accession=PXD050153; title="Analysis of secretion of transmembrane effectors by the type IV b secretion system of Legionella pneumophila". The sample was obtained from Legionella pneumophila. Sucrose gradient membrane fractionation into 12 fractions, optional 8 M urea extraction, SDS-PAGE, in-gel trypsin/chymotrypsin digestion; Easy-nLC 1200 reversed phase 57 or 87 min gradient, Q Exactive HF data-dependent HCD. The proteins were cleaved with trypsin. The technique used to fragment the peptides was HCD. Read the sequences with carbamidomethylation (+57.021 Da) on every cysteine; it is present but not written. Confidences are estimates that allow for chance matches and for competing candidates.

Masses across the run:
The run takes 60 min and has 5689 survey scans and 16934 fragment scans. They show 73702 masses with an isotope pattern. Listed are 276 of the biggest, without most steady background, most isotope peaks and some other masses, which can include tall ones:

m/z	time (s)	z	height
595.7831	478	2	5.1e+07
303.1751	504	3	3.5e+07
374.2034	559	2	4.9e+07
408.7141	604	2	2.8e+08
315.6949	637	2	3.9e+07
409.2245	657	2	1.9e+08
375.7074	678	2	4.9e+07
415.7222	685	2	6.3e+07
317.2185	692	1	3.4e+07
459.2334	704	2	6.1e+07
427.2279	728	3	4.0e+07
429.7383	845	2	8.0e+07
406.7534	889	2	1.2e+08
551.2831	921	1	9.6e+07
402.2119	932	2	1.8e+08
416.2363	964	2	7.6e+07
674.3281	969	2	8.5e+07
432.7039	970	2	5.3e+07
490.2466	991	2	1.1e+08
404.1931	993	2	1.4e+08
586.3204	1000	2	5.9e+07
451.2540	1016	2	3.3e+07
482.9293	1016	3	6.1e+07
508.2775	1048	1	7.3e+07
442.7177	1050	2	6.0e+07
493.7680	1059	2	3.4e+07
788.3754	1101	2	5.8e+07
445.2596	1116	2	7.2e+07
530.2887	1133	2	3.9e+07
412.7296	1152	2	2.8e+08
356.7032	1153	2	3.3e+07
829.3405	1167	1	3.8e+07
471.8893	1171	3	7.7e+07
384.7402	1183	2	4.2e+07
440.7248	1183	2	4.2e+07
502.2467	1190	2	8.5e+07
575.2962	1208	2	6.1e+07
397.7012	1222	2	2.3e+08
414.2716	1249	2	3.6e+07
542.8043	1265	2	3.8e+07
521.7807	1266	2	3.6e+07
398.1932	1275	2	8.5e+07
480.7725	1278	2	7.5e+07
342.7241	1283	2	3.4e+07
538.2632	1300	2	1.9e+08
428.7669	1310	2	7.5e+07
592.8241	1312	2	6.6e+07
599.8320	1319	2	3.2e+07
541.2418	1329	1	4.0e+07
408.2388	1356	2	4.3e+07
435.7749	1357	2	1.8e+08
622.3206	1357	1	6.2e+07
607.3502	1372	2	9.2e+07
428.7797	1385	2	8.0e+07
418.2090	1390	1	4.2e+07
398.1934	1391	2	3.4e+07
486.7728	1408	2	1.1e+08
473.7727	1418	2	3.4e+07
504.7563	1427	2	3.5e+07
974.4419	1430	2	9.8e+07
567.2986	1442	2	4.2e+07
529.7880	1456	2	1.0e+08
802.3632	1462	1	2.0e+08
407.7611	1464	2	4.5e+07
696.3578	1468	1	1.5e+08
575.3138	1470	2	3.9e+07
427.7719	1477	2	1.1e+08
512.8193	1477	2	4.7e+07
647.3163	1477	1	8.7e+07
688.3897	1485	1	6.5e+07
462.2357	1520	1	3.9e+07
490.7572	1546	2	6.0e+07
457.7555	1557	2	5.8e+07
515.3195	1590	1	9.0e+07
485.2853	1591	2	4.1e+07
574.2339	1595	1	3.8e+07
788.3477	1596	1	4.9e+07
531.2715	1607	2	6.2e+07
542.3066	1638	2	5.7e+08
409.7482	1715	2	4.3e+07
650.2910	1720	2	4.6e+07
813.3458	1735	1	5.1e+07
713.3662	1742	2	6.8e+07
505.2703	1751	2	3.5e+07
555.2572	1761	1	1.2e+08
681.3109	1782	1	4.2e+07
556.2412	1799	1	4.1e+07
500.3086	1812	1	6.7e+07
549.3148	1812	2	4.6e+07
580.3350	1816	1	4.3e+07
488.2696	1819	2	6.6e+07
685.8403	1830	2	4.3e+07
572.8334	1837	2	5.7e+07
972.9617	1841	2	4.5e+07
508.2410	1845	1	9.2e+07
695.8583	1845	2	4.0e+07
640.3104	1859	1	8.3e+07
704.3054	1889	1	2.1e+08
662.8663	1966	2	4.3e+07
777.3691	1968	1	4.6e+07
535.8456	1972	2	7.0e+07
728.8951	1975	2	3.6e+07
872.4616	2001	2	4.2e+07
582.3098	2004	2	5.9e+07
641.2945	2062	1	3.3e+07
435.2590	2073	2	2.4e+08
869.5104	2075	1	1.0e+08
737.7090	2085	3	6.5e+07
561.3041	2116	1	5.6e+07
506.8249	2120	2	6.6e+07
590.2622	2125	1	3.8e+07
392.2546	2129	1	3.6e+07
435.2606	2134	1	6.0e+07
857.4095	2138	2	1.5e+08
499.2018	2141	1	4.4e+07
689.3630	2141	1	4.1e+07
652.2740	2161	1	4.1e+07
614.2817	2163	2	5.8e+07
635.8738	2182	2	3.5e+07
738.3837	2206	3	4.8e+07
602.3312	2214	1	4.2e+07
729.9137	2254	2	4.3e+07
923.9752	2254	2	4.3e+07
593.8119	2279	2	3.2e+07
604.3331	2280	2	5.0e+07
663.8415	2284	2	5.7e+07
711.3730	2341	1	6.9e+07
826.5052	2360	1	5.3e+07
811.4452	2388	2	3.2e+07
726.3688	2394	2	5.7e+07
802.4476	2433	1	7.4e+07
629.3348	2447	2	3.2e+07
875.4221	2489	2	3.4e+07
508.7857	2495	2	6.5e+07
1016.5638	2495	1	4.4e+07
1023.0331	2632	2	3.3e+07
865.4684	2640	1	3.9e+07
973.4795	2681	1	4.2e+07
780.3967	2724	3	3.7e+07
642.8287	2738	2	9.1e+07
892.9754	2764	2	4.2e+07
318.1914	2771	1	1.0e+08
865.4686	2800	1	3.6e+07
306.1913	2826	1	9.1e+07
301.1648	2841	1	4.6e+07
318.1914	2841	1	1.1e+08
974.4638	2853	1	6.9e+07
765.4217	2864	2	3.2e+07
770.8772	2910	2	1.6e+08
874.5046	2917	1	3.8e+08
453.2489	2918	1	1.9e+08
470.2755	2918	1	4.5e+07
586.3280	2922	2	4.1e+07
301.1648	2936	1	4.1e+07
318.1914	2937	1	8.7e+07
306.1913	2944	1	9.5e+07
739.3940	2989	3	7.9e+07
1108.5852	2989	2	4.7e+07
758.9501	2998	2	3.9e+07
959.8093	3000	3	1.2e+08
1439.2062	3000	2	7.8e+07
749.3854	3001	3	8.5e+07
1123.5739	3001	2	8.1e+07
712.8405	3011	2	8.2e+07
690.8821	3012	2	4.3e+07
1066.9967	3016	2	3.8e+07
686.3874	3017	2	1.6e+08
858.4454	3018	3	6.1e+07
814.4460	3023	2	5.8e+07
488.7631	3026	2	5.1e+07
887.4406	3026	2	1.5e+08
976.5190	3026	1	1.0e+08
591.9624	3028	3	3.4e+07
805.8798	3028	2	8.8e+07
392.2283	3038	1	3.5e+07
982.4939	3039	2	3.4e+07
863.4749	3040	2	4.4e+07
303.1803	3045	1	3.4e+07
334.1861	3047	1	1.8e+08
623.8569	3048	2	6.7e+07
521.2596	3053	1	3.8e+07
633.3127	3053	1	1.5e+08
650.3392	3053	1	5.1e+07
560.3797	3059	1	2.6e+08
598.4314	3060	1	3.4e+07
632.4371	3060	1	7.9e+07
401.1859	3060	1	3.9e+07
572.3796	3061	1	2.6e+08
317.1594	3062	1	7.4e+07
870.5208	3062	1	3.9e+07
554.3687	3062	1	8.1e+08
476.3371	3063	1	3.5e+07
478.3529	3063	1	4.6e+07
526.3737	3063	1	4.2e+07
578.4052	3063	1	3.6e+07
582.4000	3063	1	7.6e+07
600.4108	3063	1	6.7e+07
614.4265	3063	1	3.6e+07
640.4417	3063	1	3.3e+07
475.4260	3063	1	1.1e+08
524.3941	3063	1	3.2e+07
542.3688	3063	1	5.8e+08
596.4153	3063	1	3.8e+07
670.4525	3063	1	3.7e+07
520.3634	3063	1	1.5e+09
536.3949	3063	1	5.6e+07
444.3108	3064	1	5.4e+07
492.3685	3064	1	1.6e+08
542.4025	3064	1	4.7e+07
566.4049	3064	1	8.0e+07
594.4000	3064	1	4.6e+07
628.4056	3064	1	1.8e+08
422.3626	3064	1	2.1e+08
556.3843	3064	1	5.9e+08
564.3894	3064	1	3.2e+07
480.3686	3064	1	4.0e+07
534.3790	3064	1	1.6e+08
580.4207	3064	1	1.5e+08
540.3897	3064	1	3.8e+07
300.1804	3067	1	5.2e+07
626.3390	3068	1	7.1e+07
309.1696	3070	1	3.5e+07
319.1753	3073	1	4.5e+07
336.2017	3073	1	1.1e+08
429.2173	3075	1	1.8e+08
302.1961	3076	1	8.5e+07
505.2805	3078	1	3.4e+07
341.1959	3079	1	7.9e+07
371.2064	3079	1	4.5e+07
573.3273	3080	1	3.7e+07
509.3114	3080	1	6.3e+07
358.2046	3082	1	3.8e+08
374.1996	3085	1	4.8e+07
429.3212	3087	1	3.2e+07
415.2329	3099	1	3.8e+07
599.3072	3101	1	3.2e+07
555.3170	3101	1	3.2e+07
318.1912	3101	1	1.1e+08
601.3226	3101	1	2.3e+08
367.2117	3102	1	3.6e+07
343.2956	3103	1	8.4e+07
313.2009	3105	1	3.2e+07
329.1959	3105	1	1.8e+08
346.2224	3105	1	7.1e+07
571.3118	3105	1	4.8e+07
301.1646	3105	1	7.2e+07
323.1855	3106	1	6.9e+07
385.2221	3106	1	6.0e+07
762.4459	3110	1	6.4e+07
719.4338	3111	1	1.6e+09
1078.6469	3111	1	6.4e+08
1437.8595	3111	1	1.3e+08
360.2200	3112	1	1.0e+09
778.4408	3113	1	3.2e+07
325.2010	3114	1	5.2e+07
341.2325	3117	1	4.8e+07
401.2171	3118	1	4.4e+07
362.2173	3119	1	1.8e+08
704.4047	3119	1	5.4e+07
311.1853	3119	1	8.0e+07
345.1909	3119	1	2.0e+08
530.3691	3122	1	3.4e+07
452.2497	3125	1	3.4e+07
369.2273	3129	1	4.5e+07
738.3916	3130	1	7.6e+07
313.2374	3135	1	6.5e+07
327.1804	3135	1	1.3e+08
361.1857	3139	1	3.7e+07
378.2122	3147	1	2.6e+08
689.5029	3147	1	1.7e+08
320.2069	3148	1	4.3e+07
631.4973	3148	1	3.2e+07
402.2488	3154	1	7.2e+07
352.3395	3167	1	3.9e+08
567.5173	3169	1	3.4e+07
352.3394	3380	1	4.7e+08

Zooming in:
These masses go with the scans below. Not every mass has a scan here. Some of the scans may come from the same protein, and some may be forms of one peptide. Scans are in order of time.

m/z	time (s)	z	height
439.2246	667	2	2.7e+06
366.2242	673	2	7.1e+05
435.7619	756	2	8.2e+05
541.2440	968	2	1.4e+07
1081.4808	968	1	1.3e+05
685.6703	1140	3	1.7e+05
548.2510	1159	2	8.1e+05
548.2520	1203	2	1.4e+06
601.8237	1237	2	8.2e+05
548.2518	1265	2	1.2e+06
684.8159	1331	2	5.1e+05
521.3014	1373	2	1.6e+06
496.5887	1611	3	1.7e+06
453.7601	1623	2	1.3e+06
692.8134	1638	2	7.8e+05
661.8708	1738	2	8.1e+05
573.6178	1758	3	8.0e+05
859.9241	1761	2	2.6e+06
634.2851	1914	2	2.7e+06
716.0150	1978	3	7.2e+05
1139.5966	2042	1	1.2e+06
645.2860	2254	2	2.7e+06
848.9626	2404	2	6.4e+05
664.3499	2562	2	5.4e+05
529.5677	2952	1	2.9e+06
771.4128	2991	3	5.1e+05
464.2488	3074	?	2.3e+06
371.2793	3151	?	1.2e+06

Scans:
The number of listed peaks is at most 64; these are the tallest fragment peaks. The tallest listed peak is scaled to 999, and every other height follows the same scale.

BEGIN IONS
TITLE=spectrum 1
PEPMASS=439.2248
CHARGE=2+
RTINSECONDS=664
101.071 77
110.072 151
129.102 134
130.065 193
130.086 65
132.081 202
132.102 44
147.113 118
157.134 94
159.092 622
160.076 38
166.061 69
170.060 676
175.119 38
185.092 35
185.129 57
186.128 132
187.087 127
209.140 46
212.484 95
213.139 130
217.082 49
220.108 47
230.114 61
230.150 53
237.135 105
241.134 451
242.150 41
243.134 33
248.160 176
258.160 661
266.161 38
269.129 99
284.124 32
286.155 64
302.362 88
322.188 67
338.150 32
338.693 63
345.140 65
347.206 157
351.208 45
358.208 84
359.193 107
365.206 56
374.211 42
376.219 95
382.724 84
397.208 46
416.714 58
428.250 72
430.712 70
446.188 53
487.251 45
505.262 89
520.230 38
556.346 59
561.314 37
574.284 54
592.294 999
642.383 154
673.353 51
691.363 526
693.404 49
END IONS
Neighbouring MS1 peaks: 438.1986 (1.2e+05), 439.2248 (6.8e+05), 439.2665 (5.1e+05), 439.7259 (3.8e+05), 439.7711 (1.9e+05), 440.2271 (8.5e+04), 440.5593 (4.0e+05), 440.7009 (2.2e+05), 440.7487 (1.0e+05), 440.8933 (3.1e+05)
Match: WVSEQTK
Chance of being right: 0.99
Interpreted peaks: y5+ (592.294), a2+ (258.160), Imm-W (159.092), y6+ (691.363), y2+ (248.160), y1-H2O+ (129.102), y1+ (147.113), y3-NH3+ (359.193), y3+ (376.219), y4+ (505.262), y3-H2O+ (358.208), Imm-Q (101.071), prec-NH3++ (430.712), y1-NH3+ (130.086), internal-SEQ (345.140), b2+ (286.155), internal-QT (230.114), y5-H2O+ (574.284), y2-H2O+ (230.150), internal-SEQT (446.188), y6-H2O+ (673.353), internal-SE (217.082), y4-H2O+ (487.251)

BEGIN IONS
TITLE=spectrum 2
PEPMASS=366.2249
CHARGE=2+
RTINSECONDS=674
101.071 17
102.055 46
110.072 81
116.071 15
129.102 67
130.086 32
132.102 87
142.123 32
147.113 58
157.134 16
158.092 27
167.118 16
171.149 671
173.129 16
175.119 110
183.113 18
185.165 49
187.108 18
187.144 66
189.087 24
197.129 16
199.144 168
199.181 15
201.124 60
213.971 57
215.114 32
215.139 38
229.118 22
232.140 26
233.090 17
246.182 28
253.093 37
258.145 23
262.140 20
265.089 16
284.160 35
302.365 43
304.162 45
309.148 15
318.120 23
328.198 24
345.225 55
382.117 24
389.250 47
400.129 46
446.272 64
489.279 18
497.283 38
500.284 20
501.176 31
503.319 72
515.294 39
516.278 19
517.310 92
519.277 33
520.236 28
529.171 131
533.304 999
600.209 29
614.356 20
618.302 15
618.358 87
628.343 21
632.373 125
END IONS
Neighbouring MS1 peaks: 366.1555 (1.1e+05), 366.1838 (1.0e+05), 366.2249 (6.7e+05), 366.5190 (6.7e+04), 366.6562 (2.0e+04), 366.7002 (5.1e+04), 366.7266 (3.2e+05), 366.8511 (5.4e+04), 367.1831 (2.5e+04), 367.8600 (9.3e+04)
Match: VVSTIGR
Chance of being right: 0.50
Also possible: VVSTLGR [0.50]
Leucine and isoleucine cannot be told apart here.
Interpreted peaks (best match): y5+ (533.304), a2+ (171.149), b2+ (199.144), y6+ (632.373), y1+ (175.119), internal-TI-CO (187.144), y4+ (446.272), y3+ (345.225), y5-H2O+ (515.294), internal-TI (215.139), y2-NH3+ (215.114), y1-NH3+ (158.092), y2+ (232.140), internal-ST (189.087), y3-NH3+ (328.198), y5-NH3+ (516.278), internal-VS (187.108), internal-TI-H2O (197.129)

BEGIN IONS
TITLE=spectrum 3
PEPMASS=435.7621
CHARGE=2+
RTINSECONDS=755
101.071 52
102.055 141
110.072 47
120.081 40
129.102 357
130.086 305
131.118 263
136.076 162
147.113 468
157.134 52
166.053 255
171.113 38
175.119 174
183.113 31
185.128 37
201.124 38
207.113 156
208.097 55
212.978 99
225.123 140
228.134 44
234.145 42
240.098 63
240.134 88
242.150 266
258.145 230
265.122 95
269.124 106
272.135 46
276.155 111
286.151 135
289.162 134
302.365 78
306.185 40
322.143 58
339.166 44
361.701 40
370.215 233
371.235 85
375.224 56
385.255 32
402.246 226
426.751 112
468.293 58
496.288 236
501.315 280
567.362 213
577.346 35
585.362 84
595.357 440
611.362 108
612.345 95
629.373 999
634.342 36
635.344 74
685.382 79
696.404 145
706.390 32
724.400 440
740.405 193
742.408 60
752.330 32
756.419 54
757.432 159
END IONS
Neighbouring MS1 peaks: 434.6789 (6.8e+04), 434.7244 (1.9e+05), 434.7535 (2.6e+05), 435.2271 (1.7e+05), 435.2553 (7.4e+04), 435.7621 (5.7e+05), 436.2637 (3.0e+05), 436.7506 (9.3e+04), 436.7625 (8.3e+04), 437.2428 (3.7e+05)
Match: IQQVINR
Chance of being right: 0.99
Interpreted peaks: y5+ (629.373), y4+ (501.315), b2+ (242.150), y3+ (402.246), y6-NH3+ (740.405), y1+ (175.119), y6+ (757.432), b6+ (696.404), b2-NH3+ (225.123), y2+ (289.162), y5-NH3+ (612.345), Imm-Q (101.071), y2-NH3+ (272.135)

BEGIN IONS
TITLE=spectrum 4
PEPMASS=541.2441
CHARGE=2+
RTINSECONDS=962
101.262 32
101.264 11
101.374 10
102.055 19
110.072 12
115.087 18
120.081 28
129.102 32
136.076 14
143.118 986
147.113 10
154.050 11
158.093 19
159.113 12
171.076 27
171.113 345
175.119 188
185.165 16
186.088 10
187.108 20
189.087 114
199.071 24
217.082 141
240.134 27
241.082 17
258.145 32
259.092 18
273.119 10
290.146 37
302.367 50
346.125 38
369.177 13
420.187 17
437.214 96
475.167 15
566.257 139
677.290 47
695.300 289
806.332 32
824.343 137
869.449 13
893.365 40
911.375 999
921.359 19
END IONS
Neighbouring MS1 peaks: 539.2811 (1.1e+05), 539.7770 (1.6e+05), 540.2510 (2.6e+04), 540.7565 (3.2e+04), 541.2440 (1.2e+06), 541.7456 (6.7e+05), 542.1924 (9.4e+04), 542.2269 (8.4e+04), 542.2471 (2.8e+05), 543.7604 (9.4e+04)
Match: AVSEEEFDR
Chance of being right: 0.99
Interpreted peaks: y7+ (911.375), a2+ (143.118), b2+ (171.113), y5+ (695.300), y1+ (175.119), internal-SE (217.082), y4+ (566.257), y6+ (824.343), internal-SE-CO (189.087), y3+ (437.214), y5-H2O+ (677.290), y7-H2O+ (893.365), internal-SEE (346.125), y2+ (290.146), b3+ (258.145), y6-H2O+ (806.332), Imm-F (120.081), b3-H2O+ (240.134), internal-SE-H2O (199.071), internal-VS (187.108), y1-NH3+ (158.093), Imm-E (102.055), internal-EE (259.092), internal-EE-H2O (241.082), y3-NH3+ (420.187), internal-SEEE (475.167), b4-H2O+ (369.177), internal-VS-CO (159.113), y2-NH3+ (273.119)

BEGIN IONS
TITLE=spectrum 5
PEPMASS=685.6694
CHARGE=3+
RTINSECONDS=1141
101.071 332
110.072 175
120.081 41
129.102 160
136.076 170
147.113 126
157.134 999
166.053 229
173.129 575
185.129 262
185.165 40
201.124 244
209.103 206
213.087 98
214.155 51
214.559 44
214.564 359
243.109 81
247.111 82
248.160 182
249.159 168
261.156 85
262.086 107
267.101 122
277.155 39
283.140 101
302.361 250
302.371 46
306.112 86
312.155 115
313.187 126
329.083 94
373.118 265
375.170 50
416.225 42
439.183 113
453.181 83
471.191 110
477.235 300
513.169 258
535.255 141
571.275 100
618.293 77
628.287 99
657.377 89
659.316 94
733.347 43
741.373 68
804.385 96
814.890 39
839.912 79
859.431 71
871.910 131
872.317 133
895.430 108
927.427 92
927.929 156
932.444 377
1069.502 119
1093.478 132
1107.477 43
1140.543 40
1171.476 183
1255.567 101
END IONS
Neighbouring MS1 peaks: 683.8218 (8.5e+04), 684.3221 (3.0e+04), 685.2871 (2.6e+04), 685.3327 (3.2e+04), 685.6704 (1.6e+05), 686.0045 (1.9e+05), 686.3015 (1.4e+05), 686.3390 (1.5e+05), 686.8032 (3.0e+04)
Match: AIQNM(+15.99)LIDAHGAANNQETK
Chance of being right: 0.99
Interpreted peaks: a2+ (157.134), y9+ (932.444), Imm-Q (101.071), b2+ (185.129), y2+ (248.160), Imm-H (110.072), y1-H2O+ (129.102), y17-NH3++ iso1 (927.929), y10++ (535.255), y16++ (871.910), y1+ (147.113), b3+ (313.187), y10+ (1069.502), y12+ (1255.567), y12++ (628.287), y7+ (804.385), y17-NH3++ (927.427), y16-CH4SO++ (839.912), y14++ (741.373), internal-NM(+15.99)L (375.170), y6+ (733.347), y11+ (1140.543), y15++ (814.890)

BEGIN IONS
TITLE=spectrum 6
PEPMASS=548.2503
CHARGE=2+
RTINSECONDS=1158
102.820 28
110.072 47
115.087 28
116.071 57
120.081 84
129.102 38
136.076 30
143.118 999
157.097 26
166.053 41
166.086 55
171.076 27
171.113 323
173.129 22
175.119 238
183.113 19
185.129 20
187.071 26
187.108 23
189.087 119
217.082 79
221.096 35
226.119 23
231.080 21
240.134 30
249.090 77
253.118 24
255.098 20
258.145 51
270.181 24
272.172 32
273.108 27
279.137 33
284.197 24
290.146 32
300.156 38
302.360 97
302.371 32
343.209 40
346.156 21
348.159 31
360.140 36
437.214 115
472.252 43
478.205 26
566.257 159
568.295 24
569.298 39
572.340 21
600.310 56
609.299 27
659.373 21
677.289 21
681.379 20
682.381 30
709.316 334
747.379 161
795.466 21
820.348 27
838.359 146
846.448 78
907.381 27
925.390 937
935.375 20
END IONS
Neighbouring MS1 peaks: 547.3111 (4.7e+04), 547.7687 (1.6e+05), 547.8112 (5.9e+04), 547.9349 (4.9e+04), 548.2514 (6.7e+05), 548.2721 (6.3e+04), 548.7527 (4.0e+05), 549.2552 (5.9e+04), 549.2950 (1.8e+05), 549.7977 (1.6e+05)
Against scan 4, the neutral mass is about 14.01 Da heavier. Recurring here: scan 4's b2+, b3+, y1+, y2+, y3+ and y4+. Moved by the same mass: scan 4's y5+ to 709.316, y6+ to 838.359, y7+ to 925.390.
Match: AVSEE(+14.02)EFDR
Chance of being right: 0.80
Also possible: AVSE(+14.02)EEFDR [0.05]
These differ only in where the modification sits.
Interpreted peaks (best match): a2+ (143.118), y7+ (925.390), y5+ (709.316), b2+ (171.113), y1+ (175.119), y4+ (566.257), y6+ (838.359), internal-SE-CO (189.087), y3+ (437.214), Imm-F (120.081), internal-SE (217.082), b3+ (258.145), internal-SEE(+14.02) (360.140), y2+ (290.146), b3-H2O+ (240.134), y6-H2O+ (820.348), internal-EE(+14.02) (273.108), y7-H2O+ (907.381), internal-VS (187.108), y5-H2O++ (346.156), internal-EE(+14.02)-H2O (255.098)

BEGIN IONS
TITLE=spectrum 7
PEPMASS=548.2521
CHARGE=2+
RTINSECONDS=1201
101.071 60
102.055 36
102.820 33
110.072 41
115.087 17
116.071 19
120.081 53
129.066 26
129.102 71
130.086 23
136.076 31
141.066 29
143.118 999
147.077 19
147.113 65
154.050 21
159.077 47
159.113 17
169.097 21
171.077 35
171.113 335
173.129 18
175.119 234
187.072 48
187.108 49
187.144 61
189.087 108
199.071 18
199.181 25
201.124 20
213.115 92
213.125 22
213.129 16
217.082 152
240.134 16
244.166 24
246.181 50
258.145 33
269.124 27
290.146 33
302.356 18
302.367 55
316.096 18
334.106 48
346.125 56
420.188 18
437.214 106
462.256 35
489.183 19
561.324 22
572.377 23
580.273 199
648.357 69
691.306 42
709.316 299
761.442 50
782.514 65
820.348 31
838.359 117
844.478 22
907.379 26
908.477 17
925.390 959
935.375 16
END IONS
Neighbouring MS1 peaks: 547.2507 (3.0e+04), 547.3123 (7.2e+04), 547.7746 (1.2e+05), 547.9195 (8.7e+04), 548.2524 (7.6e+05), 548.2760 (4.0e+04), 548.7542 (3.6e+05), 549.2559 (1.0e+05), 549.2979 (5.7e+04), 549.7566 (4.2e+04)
Against scan 4, the neutral mass is about 14.02 Da heavier. Shared peaks include scan 4's b2+, b3+, y1+, y2+ and y3+. Shifted by that mass: that scan's y4+ to 580.273, y5+ to 709.316, y6+ to 838.359, y7+ to 925.390.
Match: AVSEEE(+14.02)FDR
Chance of being right: 0.90
Interpreted peaks: a2+ (143.118), y7+ (925.390), b2+ (171.113), y5+ (709.316), y1+ (175.119), y4+ (580.273), internal-SE (217.082), y6+ (838.359), internal-SE-CO (189.087), y3+ (437.214), internal-SEE (346.125), Imm-F (120.081), internal-VS (187.108), y5-H2O+ (691.306), Imm-E (102.055), b3+ (258.145), y2+ (290.146), y6-H2O+ (820.348), y7-H2O+ (907.379), internal-VS-H2O (169.097), internal-SEEE(+14.02) (489.183), y3-NH3+ (420.188), internal-SE-H2O (199.071), internal-VS-CO (159.113), b3-H2O+ (240.134)

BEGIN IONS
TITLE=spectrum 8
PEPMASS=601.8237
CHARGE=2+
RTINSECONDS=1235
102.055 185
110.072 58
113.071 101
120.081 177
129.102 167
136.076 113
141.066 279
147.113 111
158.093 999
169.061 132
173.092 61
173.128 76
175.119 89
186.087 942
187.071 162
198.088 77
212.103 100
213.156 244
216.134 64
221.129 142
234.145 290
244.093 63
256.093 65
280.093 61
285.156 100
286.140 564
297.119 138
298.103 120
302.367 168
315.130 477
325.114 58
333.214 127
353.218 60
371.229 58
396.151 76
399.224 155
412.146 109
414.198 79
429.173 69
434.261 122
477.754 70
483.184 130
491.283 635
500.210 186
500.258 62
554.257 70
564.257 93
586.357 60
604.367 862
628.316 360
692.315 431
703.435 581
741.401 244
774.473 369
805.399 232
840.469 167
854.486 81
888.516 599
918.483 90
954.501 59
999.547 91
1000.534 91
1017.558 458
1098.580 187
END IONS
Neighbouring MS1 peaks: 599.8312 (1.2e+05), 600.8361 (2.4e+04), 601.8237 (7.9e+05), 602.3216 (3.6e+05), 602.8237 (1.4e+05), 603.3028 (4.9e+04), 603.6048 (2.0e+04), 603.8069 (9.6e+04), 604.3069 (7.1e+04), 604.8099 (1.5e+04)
Match: NAENAVIGTVSK
Chance of being right: 0.99
Interpreted peaks: a2+ (158.093), b2+ (186.087), y6+ (604.367), y5+ (491.283), y9+ (888.516), y7+ (703.435), b3+ (315.130), y10+ (1017.558), y8+ (774.473), y2+ (234.145), b5+ (500.210), Imm-E (102.055), y1-H2O+ (129.102), b3-H2O+ (297.119), b2-NH3+ (169.061), b5-NH3+ (483.184), y3+ (333.214), y4+ (434.261), b3-NH3+ (298.103), y1+ (147.113), b4-NH3+ (412.146), internal-NAV (285.156), y10-H2O+ (999.547), y10-NH3+ (1000.534), internal-ENAV (414.198), b4+ (429.173), y2-H2O+ (216.134), internal-EN (244.093), y6-H2O+ (586.357), internal-VIGT (371.229)

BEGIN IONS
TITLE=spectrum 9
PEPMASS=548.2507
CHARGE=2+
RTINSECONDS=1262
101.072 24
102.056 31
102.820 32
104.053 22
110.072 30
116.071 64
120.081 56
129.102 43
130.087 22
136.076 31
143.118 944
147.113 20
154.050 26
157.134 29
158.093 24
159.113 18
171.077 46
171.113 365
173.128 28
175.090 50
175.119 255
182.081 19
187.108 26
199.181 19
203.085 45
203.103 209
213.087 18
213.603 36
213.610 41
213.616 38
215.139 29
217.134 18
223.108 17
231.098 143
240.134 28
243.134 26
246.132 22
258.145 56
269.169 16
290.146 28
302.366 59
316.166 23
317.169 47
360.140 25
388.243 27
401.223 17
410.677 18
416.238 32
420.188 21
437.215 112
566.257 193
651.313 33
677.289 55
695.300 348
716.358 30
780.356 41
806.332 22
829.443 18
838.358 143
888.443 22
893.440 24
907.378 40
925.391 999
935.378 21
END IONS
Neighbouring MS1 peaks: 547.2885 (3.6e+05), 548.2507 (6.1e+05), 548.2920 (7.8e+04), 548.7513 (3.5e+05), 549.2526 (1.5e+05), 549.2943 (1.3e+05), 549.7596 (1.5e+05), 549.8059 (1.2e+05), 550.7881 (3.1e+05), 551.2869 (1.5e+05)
Same precursor as scan 7. A modification may sit on another residue here, which would move the fragments between the two sites. Recurring here: that scan's b2+, b3+, y1+, y2+, y3+, y6+ and y7+.
Match: AVSE(+14.02)EEFDR
Chance of being right: 0.90
Interpreted peaks: y7+ (925.391), a2+ (143.118), b2+ (171.113), y5+ (695.300), y1+ (175.119), internal-SE(+14.02)-CO (203.103), y4+ (566.257), internal-SE(+14.02) (231.098), y6+ (838.358), y3+ (437.215), Imm-F (120.081), b3+ (258.145), y5-H2O+ (677.289), y7-H2O+ (907.378), Imm-E (102.056), b3-H2O+ (240.134), y2+ (290.146), internal-VS (187.108), internal-SE(+14.02)E (360.140), y1-NH3+ (158.093), y3-NH3+ (420.188), internal-VS-CO (159.113), y6-H2O++ (410.677), internal-SE(+14.02)-H2O (213.087)

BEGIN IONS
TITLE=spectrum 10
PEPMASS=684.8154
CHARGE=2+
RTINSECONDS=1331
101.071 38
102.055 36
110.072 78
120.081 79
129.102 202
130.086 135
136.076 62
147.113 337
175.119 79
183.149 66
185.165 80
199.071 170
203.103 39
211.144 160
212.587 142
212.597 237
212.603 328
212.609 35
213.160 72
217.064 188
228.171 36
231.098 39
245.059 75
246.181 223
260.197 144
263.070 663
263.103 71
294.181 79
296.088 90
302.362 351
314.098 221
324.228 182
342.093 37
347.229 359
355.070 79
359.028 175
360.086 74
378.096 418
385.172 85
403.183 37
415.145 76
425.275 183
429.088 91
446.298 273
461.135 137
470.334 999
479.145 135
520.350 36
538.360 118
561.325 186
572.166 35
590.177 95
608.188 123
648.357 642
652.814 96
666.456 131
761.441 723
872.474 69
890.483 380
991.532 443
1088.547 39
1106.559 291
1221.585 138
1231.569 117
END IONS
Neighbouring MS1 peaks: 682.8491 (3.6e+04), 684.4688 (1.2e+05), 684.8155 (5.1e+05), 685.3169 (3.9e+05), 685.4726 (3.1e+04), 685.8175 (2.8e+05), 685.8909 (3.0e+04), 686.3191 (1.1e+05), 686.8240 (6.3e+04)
Match: M(+15.99)DDTQ(+0.98)LSDVTVK
Chance of being right: 0.99
Interpreted peaks: y7+ (761.441), b2+ (263.070), y6+ (648.357), y9+ (991.532), b3+ (378.096), y8+ (890.483), y3+ (347.229), y1+ (147.113), y10+ (1106.559), y4+ (446.298), y2+ (246.181), b3-CH4SO+ (314.098), y1-H2O+ (129.102), y5+ (561.325), b2-CH4SO+ (199.071), y11+ (1221.585), b4-H2O+ (461.135), y1-NH3+ (130.086), b4+ (479.145), b5+ (608.188), prec-CH4SO++ (652.814), b5-H2O+ (590.177), b4-CH4SO+ (415.145), b2-H2O+ (245.059), b3-H2O+ (360.086), y8-H2O+ (872.474), internal-TQ(+0.98) (231.098), internal-TQ(+0.98)-CO (203.103), y10-H2O+ (1088.547), internal-SDVT (403.183), y2-H2O+ (228.171)

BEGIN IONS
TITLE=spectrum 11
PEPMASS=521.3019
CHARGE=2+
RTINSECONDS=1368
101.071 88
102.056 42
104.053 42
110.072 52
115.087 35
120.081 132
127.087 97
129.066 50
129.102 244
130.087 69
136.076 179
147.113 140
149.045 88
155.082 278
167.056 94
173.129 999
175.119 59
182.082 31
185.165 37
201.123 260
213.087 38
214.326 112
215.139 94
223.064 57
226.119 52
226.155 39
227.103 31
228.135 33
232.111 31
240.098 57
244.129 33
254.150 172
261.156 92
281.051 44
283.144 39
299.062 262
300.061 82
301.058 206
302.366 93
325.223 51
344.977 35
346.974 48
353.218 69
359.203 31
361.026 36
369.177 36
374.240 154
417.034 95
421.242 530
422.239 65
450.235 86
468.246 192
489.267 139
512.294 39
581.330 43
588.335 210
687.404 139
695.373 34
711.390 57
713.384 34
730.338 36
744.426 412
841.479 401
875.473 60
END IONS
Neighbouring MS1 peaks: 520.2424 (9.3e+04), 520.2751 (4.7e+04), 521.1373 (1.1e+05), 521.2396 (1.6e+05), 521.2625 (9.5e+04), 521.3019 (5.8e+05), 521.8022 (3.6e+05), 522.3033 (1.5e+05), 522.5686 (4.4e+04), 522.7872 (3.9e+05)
Match: TVPGVVDINK
Chance of being right: 0.99
Interpreted peaks: a2+ (173.129), y8++ (421.242), y7+ (744.426), y8+ (841.479), internal-PG (155.082), b2+ (201.123), y1-H2O+ (129.102), y5+ (588.335), internal-PGVVD (468.246), internal-VPG (254.150), y3+ (374.240), y1+ (147.113), y6+ (687.404), y4+ (489.267), internal-PG-CO (127.087), y2+ (261.156), y1-NH3+ (130.087), internal-VPGV (353.218), internal-PGVVDI (581.330), prec-H2O++ (512.294), internal-IN (228.135), y2-NH3+ (244.129)

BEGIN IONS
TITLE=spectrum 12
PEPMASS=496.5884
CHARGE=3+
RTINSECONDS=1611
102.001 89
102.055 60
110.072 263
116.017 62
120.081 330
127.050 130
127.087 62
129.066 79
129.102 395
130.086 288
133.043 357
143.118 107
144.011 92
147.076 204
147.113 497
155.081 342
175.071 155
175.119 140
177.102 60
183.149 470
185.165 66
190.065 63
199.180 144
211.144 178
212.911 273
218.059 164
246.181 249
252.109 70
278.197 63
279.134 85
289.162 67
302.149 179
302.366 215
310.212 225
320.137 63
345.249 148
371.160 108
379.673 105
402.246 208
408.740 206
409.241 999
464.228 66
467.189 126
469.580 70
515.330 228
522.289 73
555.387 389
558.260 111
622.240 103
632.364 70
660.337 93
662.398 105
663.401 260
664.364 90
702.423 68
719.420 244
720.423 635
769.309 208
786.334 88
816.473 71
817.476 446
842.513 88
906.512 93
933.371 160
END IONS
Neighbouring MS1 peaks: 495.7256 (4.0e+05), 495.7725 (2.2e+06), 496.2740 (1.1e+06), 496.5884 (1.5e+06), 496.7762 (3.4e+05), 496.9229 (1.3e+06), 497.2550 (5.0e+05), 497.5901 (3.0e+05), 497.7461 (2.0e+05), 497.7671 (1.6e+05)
Match: CGINHGFM(+15.99)PIVVK
Chance of being right: 0.99
Interpreted peaks: y1+ (147.113), y1-H2O+ (129.102), y5+ (555.387), a1+ (133.043), Imm-F (120.081), y1-NH3+ (130.086), Imm-H (110.072), y2+ (246.181), internal-PIV (310.212), b7-NH3+ (769.309), b2+ (218.059), b8+ (933.371), y3+ (345.249), b8++ (467.189), b6-NH3+ (622.240), y8+ (906.512), y12++ (664.364), b7+ (786.334), y8-CH4SO+ (842.513), y9++ (522.289), y12-CH4SO++ (632.364), y6+ (702.423), y5++ (278.197), a2+ (190.065), b6++ (320.137)

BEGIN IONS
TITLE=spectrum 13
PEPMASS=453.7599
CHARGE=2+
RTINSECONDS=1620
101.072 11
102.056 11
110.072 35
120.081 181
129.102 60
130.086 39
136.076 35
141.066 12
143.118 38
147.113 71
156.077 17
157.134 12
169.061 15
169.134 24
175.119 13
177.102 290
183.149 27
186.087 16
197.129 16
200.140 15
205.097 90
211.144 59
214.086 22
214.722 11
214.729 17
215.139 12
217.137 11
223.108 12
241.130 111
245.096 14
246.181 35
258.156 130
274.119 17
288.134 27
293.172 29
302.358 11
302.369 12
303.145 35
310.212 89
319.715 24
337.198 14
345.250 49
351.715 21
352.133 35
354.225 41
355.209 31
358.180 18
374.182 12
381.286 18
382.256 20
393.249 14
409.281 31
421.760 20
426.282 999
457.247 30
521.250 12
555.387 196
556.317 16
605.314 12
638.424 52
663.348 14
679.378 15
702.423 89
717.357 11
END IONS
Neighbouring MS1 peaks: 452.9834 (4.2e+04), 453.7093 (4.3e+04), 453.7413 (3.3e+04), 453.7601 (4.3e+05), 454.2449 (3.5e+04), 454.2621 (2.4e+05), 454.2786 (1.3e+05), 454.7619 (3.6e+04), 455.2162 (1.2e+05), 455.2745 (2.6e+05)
Compared with scan 12, this peptide measures about 581.24 Da lighter. Recurring here: that scan's y1+, y2+, y3+, y5+ and y6+. Shifted by that mass: scan 12's b7+ to 205.097 (b2+ here), b8+ to 352.133 (b3+ here).
Match: GFM(+15.99)PIVVK
Chance of being right: 0.99
Interpreted peaks: a2+ (177.102), y5+ (555.387), Imm-F (120.081), b2+ (205.097), internal-PIV (310.212), y6+ (702.423), y1+ (147.113), y1-H2O+ (129.102), y6-CH4SO+ (638.424), y3+ (345.250), y1-NH3+ (130.086), y2+ (246.181), b3+ (352.133), internal-PIVV (409.281), internal-M(+15.99)PIV (457.247), b3-CH4SO+ (288.134), y6-CH4SO++ (319.715), y6++ (351.715), prec-CH4SO++ (421.760), internal-M(+15.99)PI (358.180)

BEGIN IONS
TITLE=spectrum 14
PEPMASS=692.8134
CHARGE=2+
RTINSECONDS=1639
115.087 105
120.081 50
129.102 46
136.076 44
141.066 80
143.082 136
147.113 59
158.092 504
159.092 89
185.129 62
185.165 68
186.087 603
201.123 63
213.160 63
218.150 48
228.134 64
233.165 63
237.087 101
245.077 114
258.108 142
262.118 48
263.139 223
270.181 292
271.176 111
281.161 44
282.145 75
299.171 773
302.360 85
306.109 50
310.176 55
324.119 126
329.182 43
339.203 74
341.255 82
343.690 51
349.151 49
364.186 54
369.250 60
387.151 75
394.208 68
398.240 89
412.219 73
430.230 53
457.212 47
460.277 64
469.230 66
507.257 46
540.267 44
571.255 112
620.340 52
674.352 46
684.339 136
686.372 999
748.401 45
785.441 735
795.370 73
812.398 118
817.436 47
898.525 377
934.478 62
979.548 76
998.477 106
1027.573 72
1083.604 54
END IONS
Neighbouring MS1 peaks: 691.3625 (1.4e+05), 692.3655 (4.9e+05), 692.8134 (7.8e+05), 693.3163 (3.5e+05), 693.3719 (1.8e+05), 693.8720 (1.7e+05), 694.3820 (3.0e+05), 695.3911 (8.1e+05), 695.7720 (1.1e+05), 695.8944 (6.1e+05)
Match: AADEWQLNM(+15.99)YK
Chance of being right: 0.99
Interpreted peaks: b3+ (258.108), b2+ (143.082), y5+ (684.339), y6+ (812.398), y4+ (571.255), y7+ (998.477), a2+ (115.087), Imm-W (159.092), b4+ (387.151), y6-NH3+ (795.370), y7-CH4SO+ (934.478), y1+ (147.113), y2+ (310.176), y5-CH4SO+ (620.340), y3+ (457.212), y4-CH4SO+ (507.257), y1-H2O+ (129.102), y6-CH4SO+ (748.401), Imm-Y (136.076)

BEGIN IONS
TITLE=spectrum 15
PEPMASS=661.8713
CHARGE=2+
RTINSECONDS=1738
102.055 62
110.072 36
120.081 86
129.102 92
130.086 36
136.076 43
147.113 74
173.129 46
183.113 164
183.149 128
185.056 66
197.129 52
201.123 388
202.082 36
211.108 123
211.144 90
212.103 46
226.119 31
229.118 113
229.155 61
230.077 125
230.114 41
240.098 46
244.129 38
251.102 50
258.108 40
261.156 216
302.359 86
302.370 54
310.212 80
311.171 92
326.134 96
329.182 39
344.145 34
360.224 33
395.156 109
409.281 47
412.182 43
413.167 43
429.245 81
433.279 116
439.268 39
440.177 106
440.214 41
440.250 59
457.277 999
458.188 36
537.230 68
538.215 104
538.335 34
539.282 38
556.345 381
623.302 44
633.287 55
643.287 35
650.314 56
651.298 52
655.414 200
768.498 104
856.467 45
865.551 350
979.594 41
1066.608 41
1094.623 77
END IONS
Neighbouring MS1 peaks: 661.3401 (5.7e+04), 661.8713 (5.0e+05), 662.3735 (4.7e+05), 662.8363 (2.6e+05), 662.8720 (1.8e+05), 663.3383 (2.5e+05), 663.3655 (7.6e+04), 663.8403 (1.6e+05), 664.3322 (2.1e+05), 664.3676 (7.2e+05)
Match: EVDNPLVVPVNK
Chance of being right: 0.99
Interpreted peaks: y4+ (457.277), a2+ (201.123), y5+ (556.345), y8+ (865.551), y2+ (261.156), y6+ (655.414), internal-PL-CO (183.149), internal-DN (230.077), b2-H2O+ (211.108), y8++ (433.279), b2+ (229.118), b4-H2O+ (440.177), y7+ (768.498), b5-NH3+ (538.215), b3-H2O+ (326.134), y1-H2O+ (129.102), internal-PVN (311.171), internal-PL (211.144), internal-PLV (310.212), y10+ (1094.623), y1+ (147.113), b5-H2O+ (537.230), a1+ (102.055), y4-NH3+ (440.250), b6-H2O+ (650.314), internal-VP (197.129), b6-NH3+ (651.298), internal-PLVV (409.281), internal-NP (212.103), y9+ (979.594), internal-DNPL (440.214), y4-H2O+ (439.268), y2-NH3+ (244.129), y1-NH3+ (130.086), b4+ (458.188), internal-DN-CO (202.082), b3+ (344.145), y3+ (360.224)

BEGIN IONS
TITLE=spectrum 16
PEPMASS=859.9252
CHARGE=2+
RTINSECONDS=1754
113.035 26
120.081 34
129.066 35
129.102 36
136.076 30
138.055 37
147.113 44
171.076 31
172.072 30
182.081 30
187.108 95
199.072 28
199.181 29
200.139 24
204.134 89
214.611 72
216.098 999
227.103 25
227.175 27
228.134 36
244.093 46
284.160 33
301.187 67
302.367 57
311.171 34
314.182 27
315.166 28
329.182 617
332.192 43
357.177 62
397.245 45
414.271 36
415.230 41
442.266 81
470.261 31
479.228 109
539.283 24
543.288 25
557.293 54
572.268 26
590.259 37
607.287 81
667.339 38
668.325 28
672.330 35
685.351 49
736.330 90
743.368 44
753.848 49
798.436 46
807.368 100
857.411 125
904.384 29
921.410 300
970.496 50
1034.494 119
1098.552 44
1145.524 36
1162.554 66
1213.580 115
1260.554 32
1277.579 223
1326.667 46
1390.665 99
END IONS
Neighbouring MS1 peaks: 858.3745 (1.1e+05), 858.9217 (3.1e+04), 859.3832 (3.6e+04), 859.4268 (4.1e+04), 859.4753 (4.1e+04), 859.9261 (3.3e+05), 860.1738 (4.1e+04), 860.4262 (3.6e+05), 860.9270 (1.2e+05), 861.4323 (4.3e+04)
Match: TNIIDQINAEQM(+15.99)QGK
Chance of being right: 0.99
Interpreted peaks: b2+ (216.098), b3+ (329.182), y8+ (921.410), y11+ (1277.579), y8-CH4SO+ (857.411), y9+ (1034.494), y11-CH4SO+ (1213.580), y4+ (479.228), y7+ (807.368), y12+ (1390.665), y2-NH3+ (187.108), y6+ (736.330), y2+ (204.134), b4+ (442.266), y5+ (607.287), a3+ (301.187), y10+ (1162.554), internal-IDQ (357.177), b5+ (557.293), y9-CH4SO+ (970.496), b6+ (685.351), y12-CH4SO+ (1326.667), internal-DQ (244.093), b7+ (798.436), y1+ (147.113), y10-CH4SO+ (1098.552), y13-H2O++ (743.368), y3+ (332.192), y4-CH4SO+ (415.230), b6-H2O+ (667.339), y5-NH3+ (590.259), y1-H2O+ (129.102), a4+ (414.271), y10-NH3+ (1145.524), internal-NI (228.134), y6-CH4SO+ (672.330), b3-H2O+ (311.171), y11-NH3+ (1260.554), internal-IIDQ (470.261), internal-II-CO (199.181), y8-NH3+ (904.384), y3-NH3+ (315.166), b2-NH3+ (199.072), b6-NH3+ (668.325), y3-H2O+ (314.182), internal-II (227.175), y5-CH4SO+ (543.288), b5-H2O+ (539.283), internal-NI-CO (200.139)

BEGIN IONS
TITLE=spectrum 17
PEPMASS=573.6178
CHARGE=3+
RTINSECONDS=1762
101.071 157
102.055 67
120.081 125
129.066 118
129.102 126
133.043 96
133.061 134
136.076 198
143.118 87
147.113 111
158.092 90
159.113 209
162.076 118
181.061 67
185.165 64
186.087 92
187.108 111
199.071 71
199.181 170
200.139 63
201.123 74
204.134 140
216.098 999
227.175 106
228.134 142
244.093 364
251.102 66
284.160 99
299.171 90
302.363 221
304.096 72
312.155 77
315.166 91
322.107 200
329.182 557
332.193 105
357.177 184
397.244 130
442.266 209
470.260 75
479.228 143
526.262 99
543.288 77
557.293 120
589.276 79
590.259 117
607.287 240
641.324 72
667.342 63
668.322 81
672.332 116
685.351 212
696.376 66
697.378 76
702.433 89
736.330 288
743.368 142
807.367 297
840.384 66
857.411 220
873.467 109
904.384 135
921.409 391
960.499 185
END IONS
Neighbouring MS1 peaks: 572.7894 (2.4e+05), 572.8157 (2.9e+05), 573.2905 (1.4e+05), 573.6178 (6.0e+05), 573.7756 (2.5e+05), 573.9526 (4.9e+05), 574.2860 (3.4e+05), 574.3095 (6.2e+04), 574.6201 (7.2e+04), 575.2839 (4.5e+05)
The same neutral mass as scan 16, in a different charge state and at about the same time. The peaks in common include that scan's y1+, y2+, y3+, y4+, y5+, y6+, y7+ and y8+.
Match: TNIIDQINAEQM(+15.99)QGK
Chance of being right: 0.99
Interpreted peaks: b2+ (216.098), b3+ (329.182), y8+ (921.409), internal-DQ (244.093), y7+ (807.367), y6+ (736.330), y5+ (607.287), y8-CH4SO+ (857.411), b6+ (685.351), b4+ (442.266), internal-IDQ (357.177), internal-II-CO (199.181), Imm-Q (101.071), y4+ (479.228), internal-NI (228.134), y13-H2O++ (743.368), y2+ (204.134), y8-NH3+ (904.384), y1-H2O+ (129.102), b5+ (557.293), y5-NH3+ (590.259), y6-CH4SO+ (672.332), y1+ (147.113), y2-NH3+ (187.108), internal-II (227.175), y3+ (332.193), internal-NA (186.087), y3-NH3+ (315.166), internal-NA-CO (158.092), internal-INA (299.171), b6-NH3+ (668.322), y5-CH4SO+ (543.288), b3-NH3+ (312.155), internal-IIDQ (470.260), b2-NH3+ (199.071), Imm-E (102.055), b6-H2O+ (667.342), internal-NI-CO (200.139)

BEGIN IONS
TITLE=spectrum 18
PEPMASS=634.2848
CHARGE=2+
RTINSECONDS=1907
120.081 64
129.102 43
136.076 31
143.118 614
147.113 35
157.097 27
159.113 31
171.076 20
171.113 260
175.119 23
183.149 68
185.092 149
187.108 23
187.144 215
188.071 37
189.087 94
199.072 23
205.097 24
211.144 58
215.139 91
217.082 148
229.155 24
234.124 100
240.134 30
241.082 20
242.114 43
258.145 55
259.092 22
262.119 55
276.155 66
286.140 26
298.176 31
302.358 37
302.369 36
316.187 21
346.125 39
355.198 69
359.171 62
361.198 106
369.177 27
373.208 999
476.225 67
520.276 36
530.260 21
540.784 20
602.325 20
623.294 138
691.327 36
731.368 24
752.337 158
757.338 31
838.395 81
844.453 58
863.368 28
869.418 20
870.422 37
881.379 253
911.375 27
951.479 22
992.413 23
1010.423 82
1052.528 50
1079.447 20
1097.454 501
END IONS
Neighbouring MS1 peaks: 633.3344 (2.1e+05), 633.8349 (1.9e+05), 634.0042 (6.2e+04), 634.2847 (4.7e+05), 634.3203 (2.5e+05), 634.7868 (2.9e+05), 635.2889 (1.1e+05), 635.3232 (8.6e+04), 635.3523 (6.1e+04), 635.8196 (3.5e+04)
Compared with scan 4, this peptide measures about 186.08 Da heavier. Recurring here: scan 4's b2+ and b3+. Moved by the same mass: scan 4's y1+ to 361.198 (y2+ here), y2+ to 476.225 (y3+ here), y3+ to 623.294 (y4+ here), y4+ to 752.337 (y5+ here), y5+ to 881.379 (y6+ here).
Match: AVSEEEFDRW
Chance of being right: 0.99
Interpreted peaks: a2+ (143.118), y8+ (1097.454), b2+ (171.113), y6+ (881.379), y5+ (752.337), internal-SE (217.082), y4+ (623.294), y2+ (361.198), internal-SE-CO (189.087), y7+ (1010.423), y3+ (476.225), Imm-F (120.081), b3+ (258.145), internal-SEE (346.125), internal-VS-CO (159.113), b3-H2O+ (240.134), y6-H2O+ (863.368), b4-H2O+ (369.177), y1+ (205.097), y7-H2O+ (992.413), internal-VS (187.108), internal-SE-H2O (199.072), internal-EE (259.092), internal-EE-H2O (241.082), y8-H2O+ (1079.447)

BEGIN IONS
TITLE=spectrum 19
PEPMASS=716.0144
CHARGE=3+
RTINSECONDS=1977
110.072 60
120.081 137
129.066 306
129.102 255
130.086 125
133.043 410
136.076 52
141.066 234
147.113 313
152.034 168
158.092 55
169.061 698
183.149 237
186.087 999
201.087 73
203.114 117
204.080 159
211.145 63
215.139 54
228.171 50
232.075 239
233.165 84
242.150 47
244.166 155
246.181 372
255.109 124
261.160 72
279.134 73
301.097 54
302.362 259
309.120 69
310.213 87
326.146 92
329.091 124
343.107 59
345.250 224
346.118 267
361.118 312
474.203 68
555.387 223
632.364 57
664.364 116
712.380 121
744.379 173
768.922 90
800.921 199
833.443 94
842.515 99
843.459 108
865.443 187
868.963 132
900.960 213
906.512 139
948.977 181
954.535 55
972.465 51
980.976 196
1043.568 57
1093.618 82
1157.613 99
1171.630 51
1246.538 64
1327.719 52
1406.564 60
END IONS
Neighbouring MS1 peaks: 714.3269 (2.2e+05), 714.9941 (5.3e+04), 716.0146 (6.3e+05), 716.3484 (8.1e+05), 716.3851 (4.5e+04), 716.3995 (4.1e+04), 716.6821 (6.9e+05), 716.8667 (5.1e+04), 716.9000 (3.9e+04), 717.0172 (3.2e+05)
Against scan 12, this peptide measures about 658.28 Da heavier. Shared peaks include that scan's y1+, y2+, y3+, y5+, y8+ and y12++.
Match: GQCAELCGINHGFM(+15.99)PIVVK
Chance of being right: 0.99
Interpreted peaks: b2+ (186.087), b2-NH3+ (169.061), Imm-C(cam) (133.043), y2+ (246.181), y1+ (147.113), internal-CAE (361.118), b3+ (346.118), y1-H2O+ (129.102), internal-CA (232.075), internal-PI-CO (183.149), y3+ (345.250), y5+ (555.387), y16++ (900.960), y14++ (800.921), y17++ (980.976), y15++ (865.443), y17-CH4SO++ (948.977), y13++ (744.379), internal-CA-CO (204.080), y8+ (906.512), Imm-F (120.081), y16-CH4SO++ (868.963), y1-NH3+ (130.086), b3-NH3+ (329.091), y13-CH4SO++ (712.380), y12++ (664.364), y8-CH4SO+ (842.515), y10+ (1157.613), y15-CH4SO++ (833.443), y14-CH4SO++ (768.922), internal-PIV (310.213), y10-CH4SO+ (1093.618), internal-AE (201.087), internal-CAEL (474.203), internal-PI (211.145), Imm-H (110.072), internal-CAE-H2O (343.107), y12-CH4SO++ (632.364), y9+ (1043.568), a2+ (158.092), y12+ (1327.719), y17-NH3++ (972.465), y2-H2O+ (228.171)

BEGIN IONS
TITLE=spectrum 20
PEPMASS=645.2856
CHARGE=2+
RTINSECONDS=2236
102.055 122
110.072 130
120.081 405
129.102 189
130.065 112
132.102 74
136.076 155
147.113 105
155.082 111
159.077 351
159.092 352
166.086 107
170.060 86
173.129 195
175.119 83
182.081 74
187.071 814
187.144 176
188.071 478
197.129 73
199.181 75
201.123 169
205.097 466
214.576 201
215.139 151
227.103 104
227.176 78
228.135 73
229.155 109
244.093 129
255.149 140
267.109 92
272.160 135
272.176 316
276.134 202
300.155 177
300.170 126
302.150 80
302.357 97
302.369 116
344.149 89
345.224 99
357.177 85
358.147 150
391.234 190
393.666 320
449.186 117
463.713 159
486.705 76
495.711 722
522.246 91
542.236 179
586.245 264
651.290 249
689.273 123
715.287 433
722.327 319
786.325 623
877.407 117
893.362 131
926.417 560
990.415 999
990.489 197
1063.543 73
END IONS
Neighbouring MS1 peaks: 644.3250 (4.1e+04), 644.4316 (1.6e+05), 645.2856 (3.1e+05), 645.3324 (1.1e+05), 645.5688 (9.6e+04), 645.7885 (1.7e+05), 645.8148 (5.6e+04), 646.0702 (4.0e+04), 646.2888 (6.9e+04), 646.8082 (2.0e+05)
Match: DAIPGFM(+15.99)HEAW
Chance of being right: 0.99
Interpreted peaks: y8+ (990.415), b2+ (187.071), y8++ (495.711), y8-CH4SO+ (926.417), y1+ (205.097), internal-PGFM(+15.99)HE (715.287), Imm-F (120.081), Imm-W (159.092), a2+ (159.077), internal-PGFM(+15.99)H (586.245), y2+ (276.134), y4+ (542.236), b3+ (300.155), y8-CH4SO++ (463.713), a3+ (272.160), y7+ (893.362), Imm-H (110.072), y5+ (689.273), Imm-E (102.055), internal-PGFM(+15.99) (449.186), internal-PGF (302.150), y8-H2O++ (486.705)

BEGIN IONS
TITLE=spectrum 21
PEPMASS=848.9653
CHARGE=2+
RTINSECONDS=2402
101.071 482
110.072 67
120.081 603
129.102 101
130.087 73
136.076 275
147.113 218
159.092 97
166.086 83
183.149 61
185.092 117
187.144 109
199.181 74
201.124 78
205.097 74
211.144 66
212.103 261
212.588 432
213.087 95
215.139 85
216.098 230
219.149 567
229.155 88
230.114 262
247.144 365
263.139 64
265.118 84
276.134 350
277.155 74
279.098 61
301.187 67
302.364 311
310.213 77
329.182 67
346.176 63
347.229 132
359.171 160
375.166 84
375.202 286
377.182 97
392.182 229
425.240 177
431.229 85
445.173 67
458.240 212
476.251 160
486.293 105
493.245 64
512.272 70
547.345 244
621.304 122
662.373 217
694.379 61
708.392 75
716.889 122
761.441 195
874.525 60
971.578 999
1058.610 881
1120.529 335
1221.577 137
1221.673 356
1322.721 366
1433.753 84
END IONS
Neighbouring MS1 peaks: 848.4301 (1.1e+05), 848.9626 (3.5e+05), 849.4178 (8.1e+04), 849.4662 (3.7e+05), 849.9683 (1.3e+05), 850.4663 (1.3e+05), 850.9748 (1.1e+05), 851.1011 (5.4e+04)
Match: VFQTYSPIVDSITVK
Chance of being right: 0.99
Interpreted peaks: y9+ (971.578), y10+ (1058.610), Imm-F (120.081), a2+ (219.149), Imm-Q (101.071), y12+ (1322.721), b2+ (247.144), y11+ (1221.673), internal-FQ (276.134), b3+ (375.202), Imm-Y (136.076), internal-QT (230.114), internal-QT-H2O (212.103), y5+ (547.345), y1+ (147.113), y6+ (662.373), b4-H2O+ (458.240), y7+ (761.441), internal-PIVD (425.240), internal-FQT-H2O (359.171), b4+ (476.251), y3+ (347.229), y13-H2O++ (716.889), b5-H2O+ (621.304), internal-SP (185.092), internal-IT-CO (187.144), y9++ (486.293), y1-H2O+ (129.102), internal-FQT (377.182), y2-NH3+ (229.155), internal-IT (215.139), internal-TY (265.118), internal-SI (201.124), internal-PIV (310.213), y1-NH3+ (130.087), internal-PIVDS (512.272), internal-PI (211.144), internal-PI-CO (183.149), y8+ (874.525)

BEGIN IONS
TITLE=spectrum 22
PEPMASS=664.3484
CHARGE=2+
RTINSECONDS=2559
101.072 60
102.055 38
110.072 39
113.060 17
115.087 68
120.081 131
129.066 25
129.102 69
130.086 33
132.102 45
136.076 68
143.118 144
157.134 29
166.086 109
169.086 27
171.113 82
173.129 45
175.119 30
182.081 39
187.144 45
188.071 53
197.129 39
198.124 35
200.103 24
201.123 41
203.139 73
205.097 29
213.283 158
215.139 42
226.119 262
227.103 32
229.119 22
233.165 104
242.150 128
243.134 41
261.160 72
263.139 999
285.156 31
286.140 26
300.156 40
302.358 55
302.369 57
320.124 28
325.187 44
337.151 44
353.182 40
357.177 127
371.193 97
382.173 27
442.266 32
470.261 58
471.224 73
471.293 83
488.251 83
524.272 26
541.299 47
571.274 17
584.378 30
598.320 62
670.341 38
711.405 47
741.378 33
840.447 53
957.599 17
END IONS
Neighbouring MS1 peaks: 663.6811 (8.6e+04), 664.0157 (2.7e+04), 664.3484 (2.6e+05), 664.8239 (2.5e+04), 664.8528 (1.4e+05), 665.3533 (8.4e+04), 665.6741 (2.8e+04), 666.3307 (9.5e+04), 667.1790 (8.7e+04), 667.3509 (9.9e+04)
Match: AVADIQLEPQPF
Chance of being right: 0.99
Interpreted peaks: y2+ (263.139), internal-PQ (226.119), a2+ (143.118), Imm-F (120.081), b3+ (242.150), b4+ (357.177), y1+ (166.086), internal-QLE (371.193), y4+ (488.251), b2+ (171.113), y4-NH3+ (471.224), b6+ (598.320), Imm-Q (101.072), b5+ (470.261), b8+ (840.447), b7+ (711.405), internal-LE-CO (215.139), internal-DI-CO (201.123), internal-LE (243.134), internal-QLE-H2O (353.182), internal-ADI (300.156), Imm-E (102.055), internal-PQ-CO (198.124), a5+ (442.266), internal-EP (227.103), internal-VAD (286.140), internal-DI (229.119)

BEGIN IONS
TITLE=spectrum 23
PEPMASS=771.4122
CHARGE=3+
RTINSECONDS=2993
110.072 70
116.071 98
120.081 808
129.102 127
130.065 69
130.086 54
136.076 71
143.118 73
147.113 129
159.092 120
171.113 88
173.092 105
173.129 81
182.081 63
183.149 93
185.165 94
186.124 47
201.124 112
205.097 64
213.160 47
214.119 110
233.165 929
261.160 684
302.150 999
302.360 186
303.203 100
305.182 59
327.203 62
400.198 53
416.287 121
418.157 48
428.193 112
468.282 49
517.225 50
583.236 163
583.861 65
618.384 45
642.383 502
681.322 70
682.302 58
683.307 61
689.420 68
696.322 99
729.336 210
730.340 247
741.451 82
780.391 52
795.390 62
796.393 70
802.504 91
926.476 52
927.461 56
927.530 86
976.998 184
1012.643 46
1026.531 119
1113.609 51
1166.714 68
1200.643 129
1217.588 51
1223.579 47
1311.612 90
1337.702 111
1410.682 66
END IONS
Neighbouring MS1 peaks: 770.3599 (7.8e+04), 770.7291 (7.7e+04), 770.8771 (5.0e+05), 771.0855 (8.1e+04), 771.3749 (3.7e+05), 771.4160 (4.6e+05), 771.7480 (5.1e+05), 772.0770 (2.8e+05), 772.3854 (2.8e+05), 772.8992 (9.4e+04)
Match: FLVTSNDVVHSWWVPELGVK
Chance of being right: 0.99
Interpreted peaks: a2+ (233.165), Imm-F (120.081), b2+ (261.160), y6+ (642.383), y17++ (976.998), y1+ (147.113), y10+ (1200.643), y1-H2O+ (129.102), y4+ (416.287), Imm-W (159.092), y18++ (1026.531), internal-VT (201.124), y11+ (1337.702), y3+ (303.203), internal-LV-CO (185.165), internal-LG (171.113), y8+ (927.530), y7+ (741.451), internal-VT-CO (173.129), internal-LG-CO (143.118), Imm-H (110.072), y1-NH3+ (130.086), y16++ (926.476), y9+ (1113.609), internal-TSND (418.157), internal-LV (213.160)

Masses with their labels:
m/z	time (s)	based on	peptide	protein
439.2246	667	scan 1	WVSEQTK	Cytochrome c oxidase subunit 2 (Q5ZRI4)
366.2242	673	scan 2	VVSTIGR (I or L uncertain)	ceaA
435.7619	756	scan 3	IQQVINR	ceaA
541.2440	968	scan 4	AVSEEEFDR	Cytochrome c oxidase subunit 2 (Q5ZRI4)
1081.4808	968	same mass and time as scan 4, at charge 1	AVSEEEFDR	Cytochrome c oxidase subunit 2 (Q5ZRI4)
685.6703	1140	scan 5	AIQNM(+15.99)LIDAHGAANNQETK	ceaA
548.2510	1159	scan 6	AVSEE(+14.02)EFDR (site uncertain)	Cytochrome c oxidase subunit 2 (Q5ZRI4)
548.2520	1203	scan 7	AVSEEE(+14.02)FDR	Cytochrome c oxidase subunit 2 (Q5ZRI4)
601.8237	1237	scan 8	NAENAVIGTVSK	ceaA
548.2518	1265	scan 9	AVSE(+14.02)EEFDR	Cytochrome c oxidase subunit 2 (Q5ZRI4)
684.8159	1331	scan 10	M(+15.99)DDTQ(+0.98)LSDVTVK	Cytochrome c oxidase subunit 2 (Q5ZRI4)
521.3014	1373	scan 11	TVPGVVDINK	ceaA
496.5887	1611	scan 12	CGINHGFM(+15.99)PIVVK	Cytochrome c oxidase subunit 2 (Q5ZRI4)
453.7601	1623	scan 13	GFM(+15.99)PIVVK	Cytochrome c oxidase subunit 2 (Q5ZRI4)
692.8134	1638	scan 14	AADEWQLNM(+15.99)YK	Cytochrome c oxidase subunit 2 (Q5ZRI4)
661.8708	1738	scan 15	EVDNPLVVPVNK	Cytochrome c oxidase subunit 2 (Q5ZRI4)
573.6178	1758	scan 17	TNIIDQINAEQM(+15.99)QGK	rplS
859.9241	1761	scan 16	TNIIDQINAEQM(+15.99)QGK	rplS
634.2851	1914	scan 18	AVSEEEFDRW	Cytochrome c oxidase subunit 2 (Q5ZRI4)
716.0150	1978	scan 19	GQCAELCGINHGFM(+15.99)PIVVK	Cytochrome c oxidase subunit 2 (Q5ZRI4)
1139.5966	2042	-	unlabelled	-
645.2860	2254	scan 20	DAIPGFM(+15.99)HEAW	Cytochrome c oxidase subunit 2 (Q5ZRI4)
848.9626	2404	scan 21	VFQTYSPIVDSITVK	rplS
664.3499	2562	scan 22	AVADIQLEPQPF	ceaA
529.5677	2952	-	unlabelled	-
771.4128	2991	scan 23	FLVTSNDVVHSWWVPELGVK	Cytochrome c oxidase subunit 2 (Q5ZRI4)
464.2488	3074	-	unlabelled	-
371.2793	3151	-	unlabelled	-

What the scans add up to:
- Scans 1, 4, 6, 7, 9, 10, 12, 13, 14, 15, 18, 19, 20 and 23: 11 peptides of Cytochrome c oxidase subunit 2 (lpg2897, Q5ZRI4). These scans cover residues 26-36, 117-128, 171-182, 186-205, 207-217 and 228-262 of its 401 residues.
- Scans 2, 3, 5, 8, 11 and 22: 6 peptides of Chemiosmotic efflux system protein A-like protein (ceaA, Q8RNQ8). These scans cover residues 114-120, 229-235, 277-288, 726-735, 802-820 and 825-836 of its 1066 residues.
- Scans 16, 17 and 21: 2 peptides of Large ribosomal subunit protein bL19 (rplS, Q5ZYH7). These scans cover residues 2-16 and 74-88 of its 121 residues.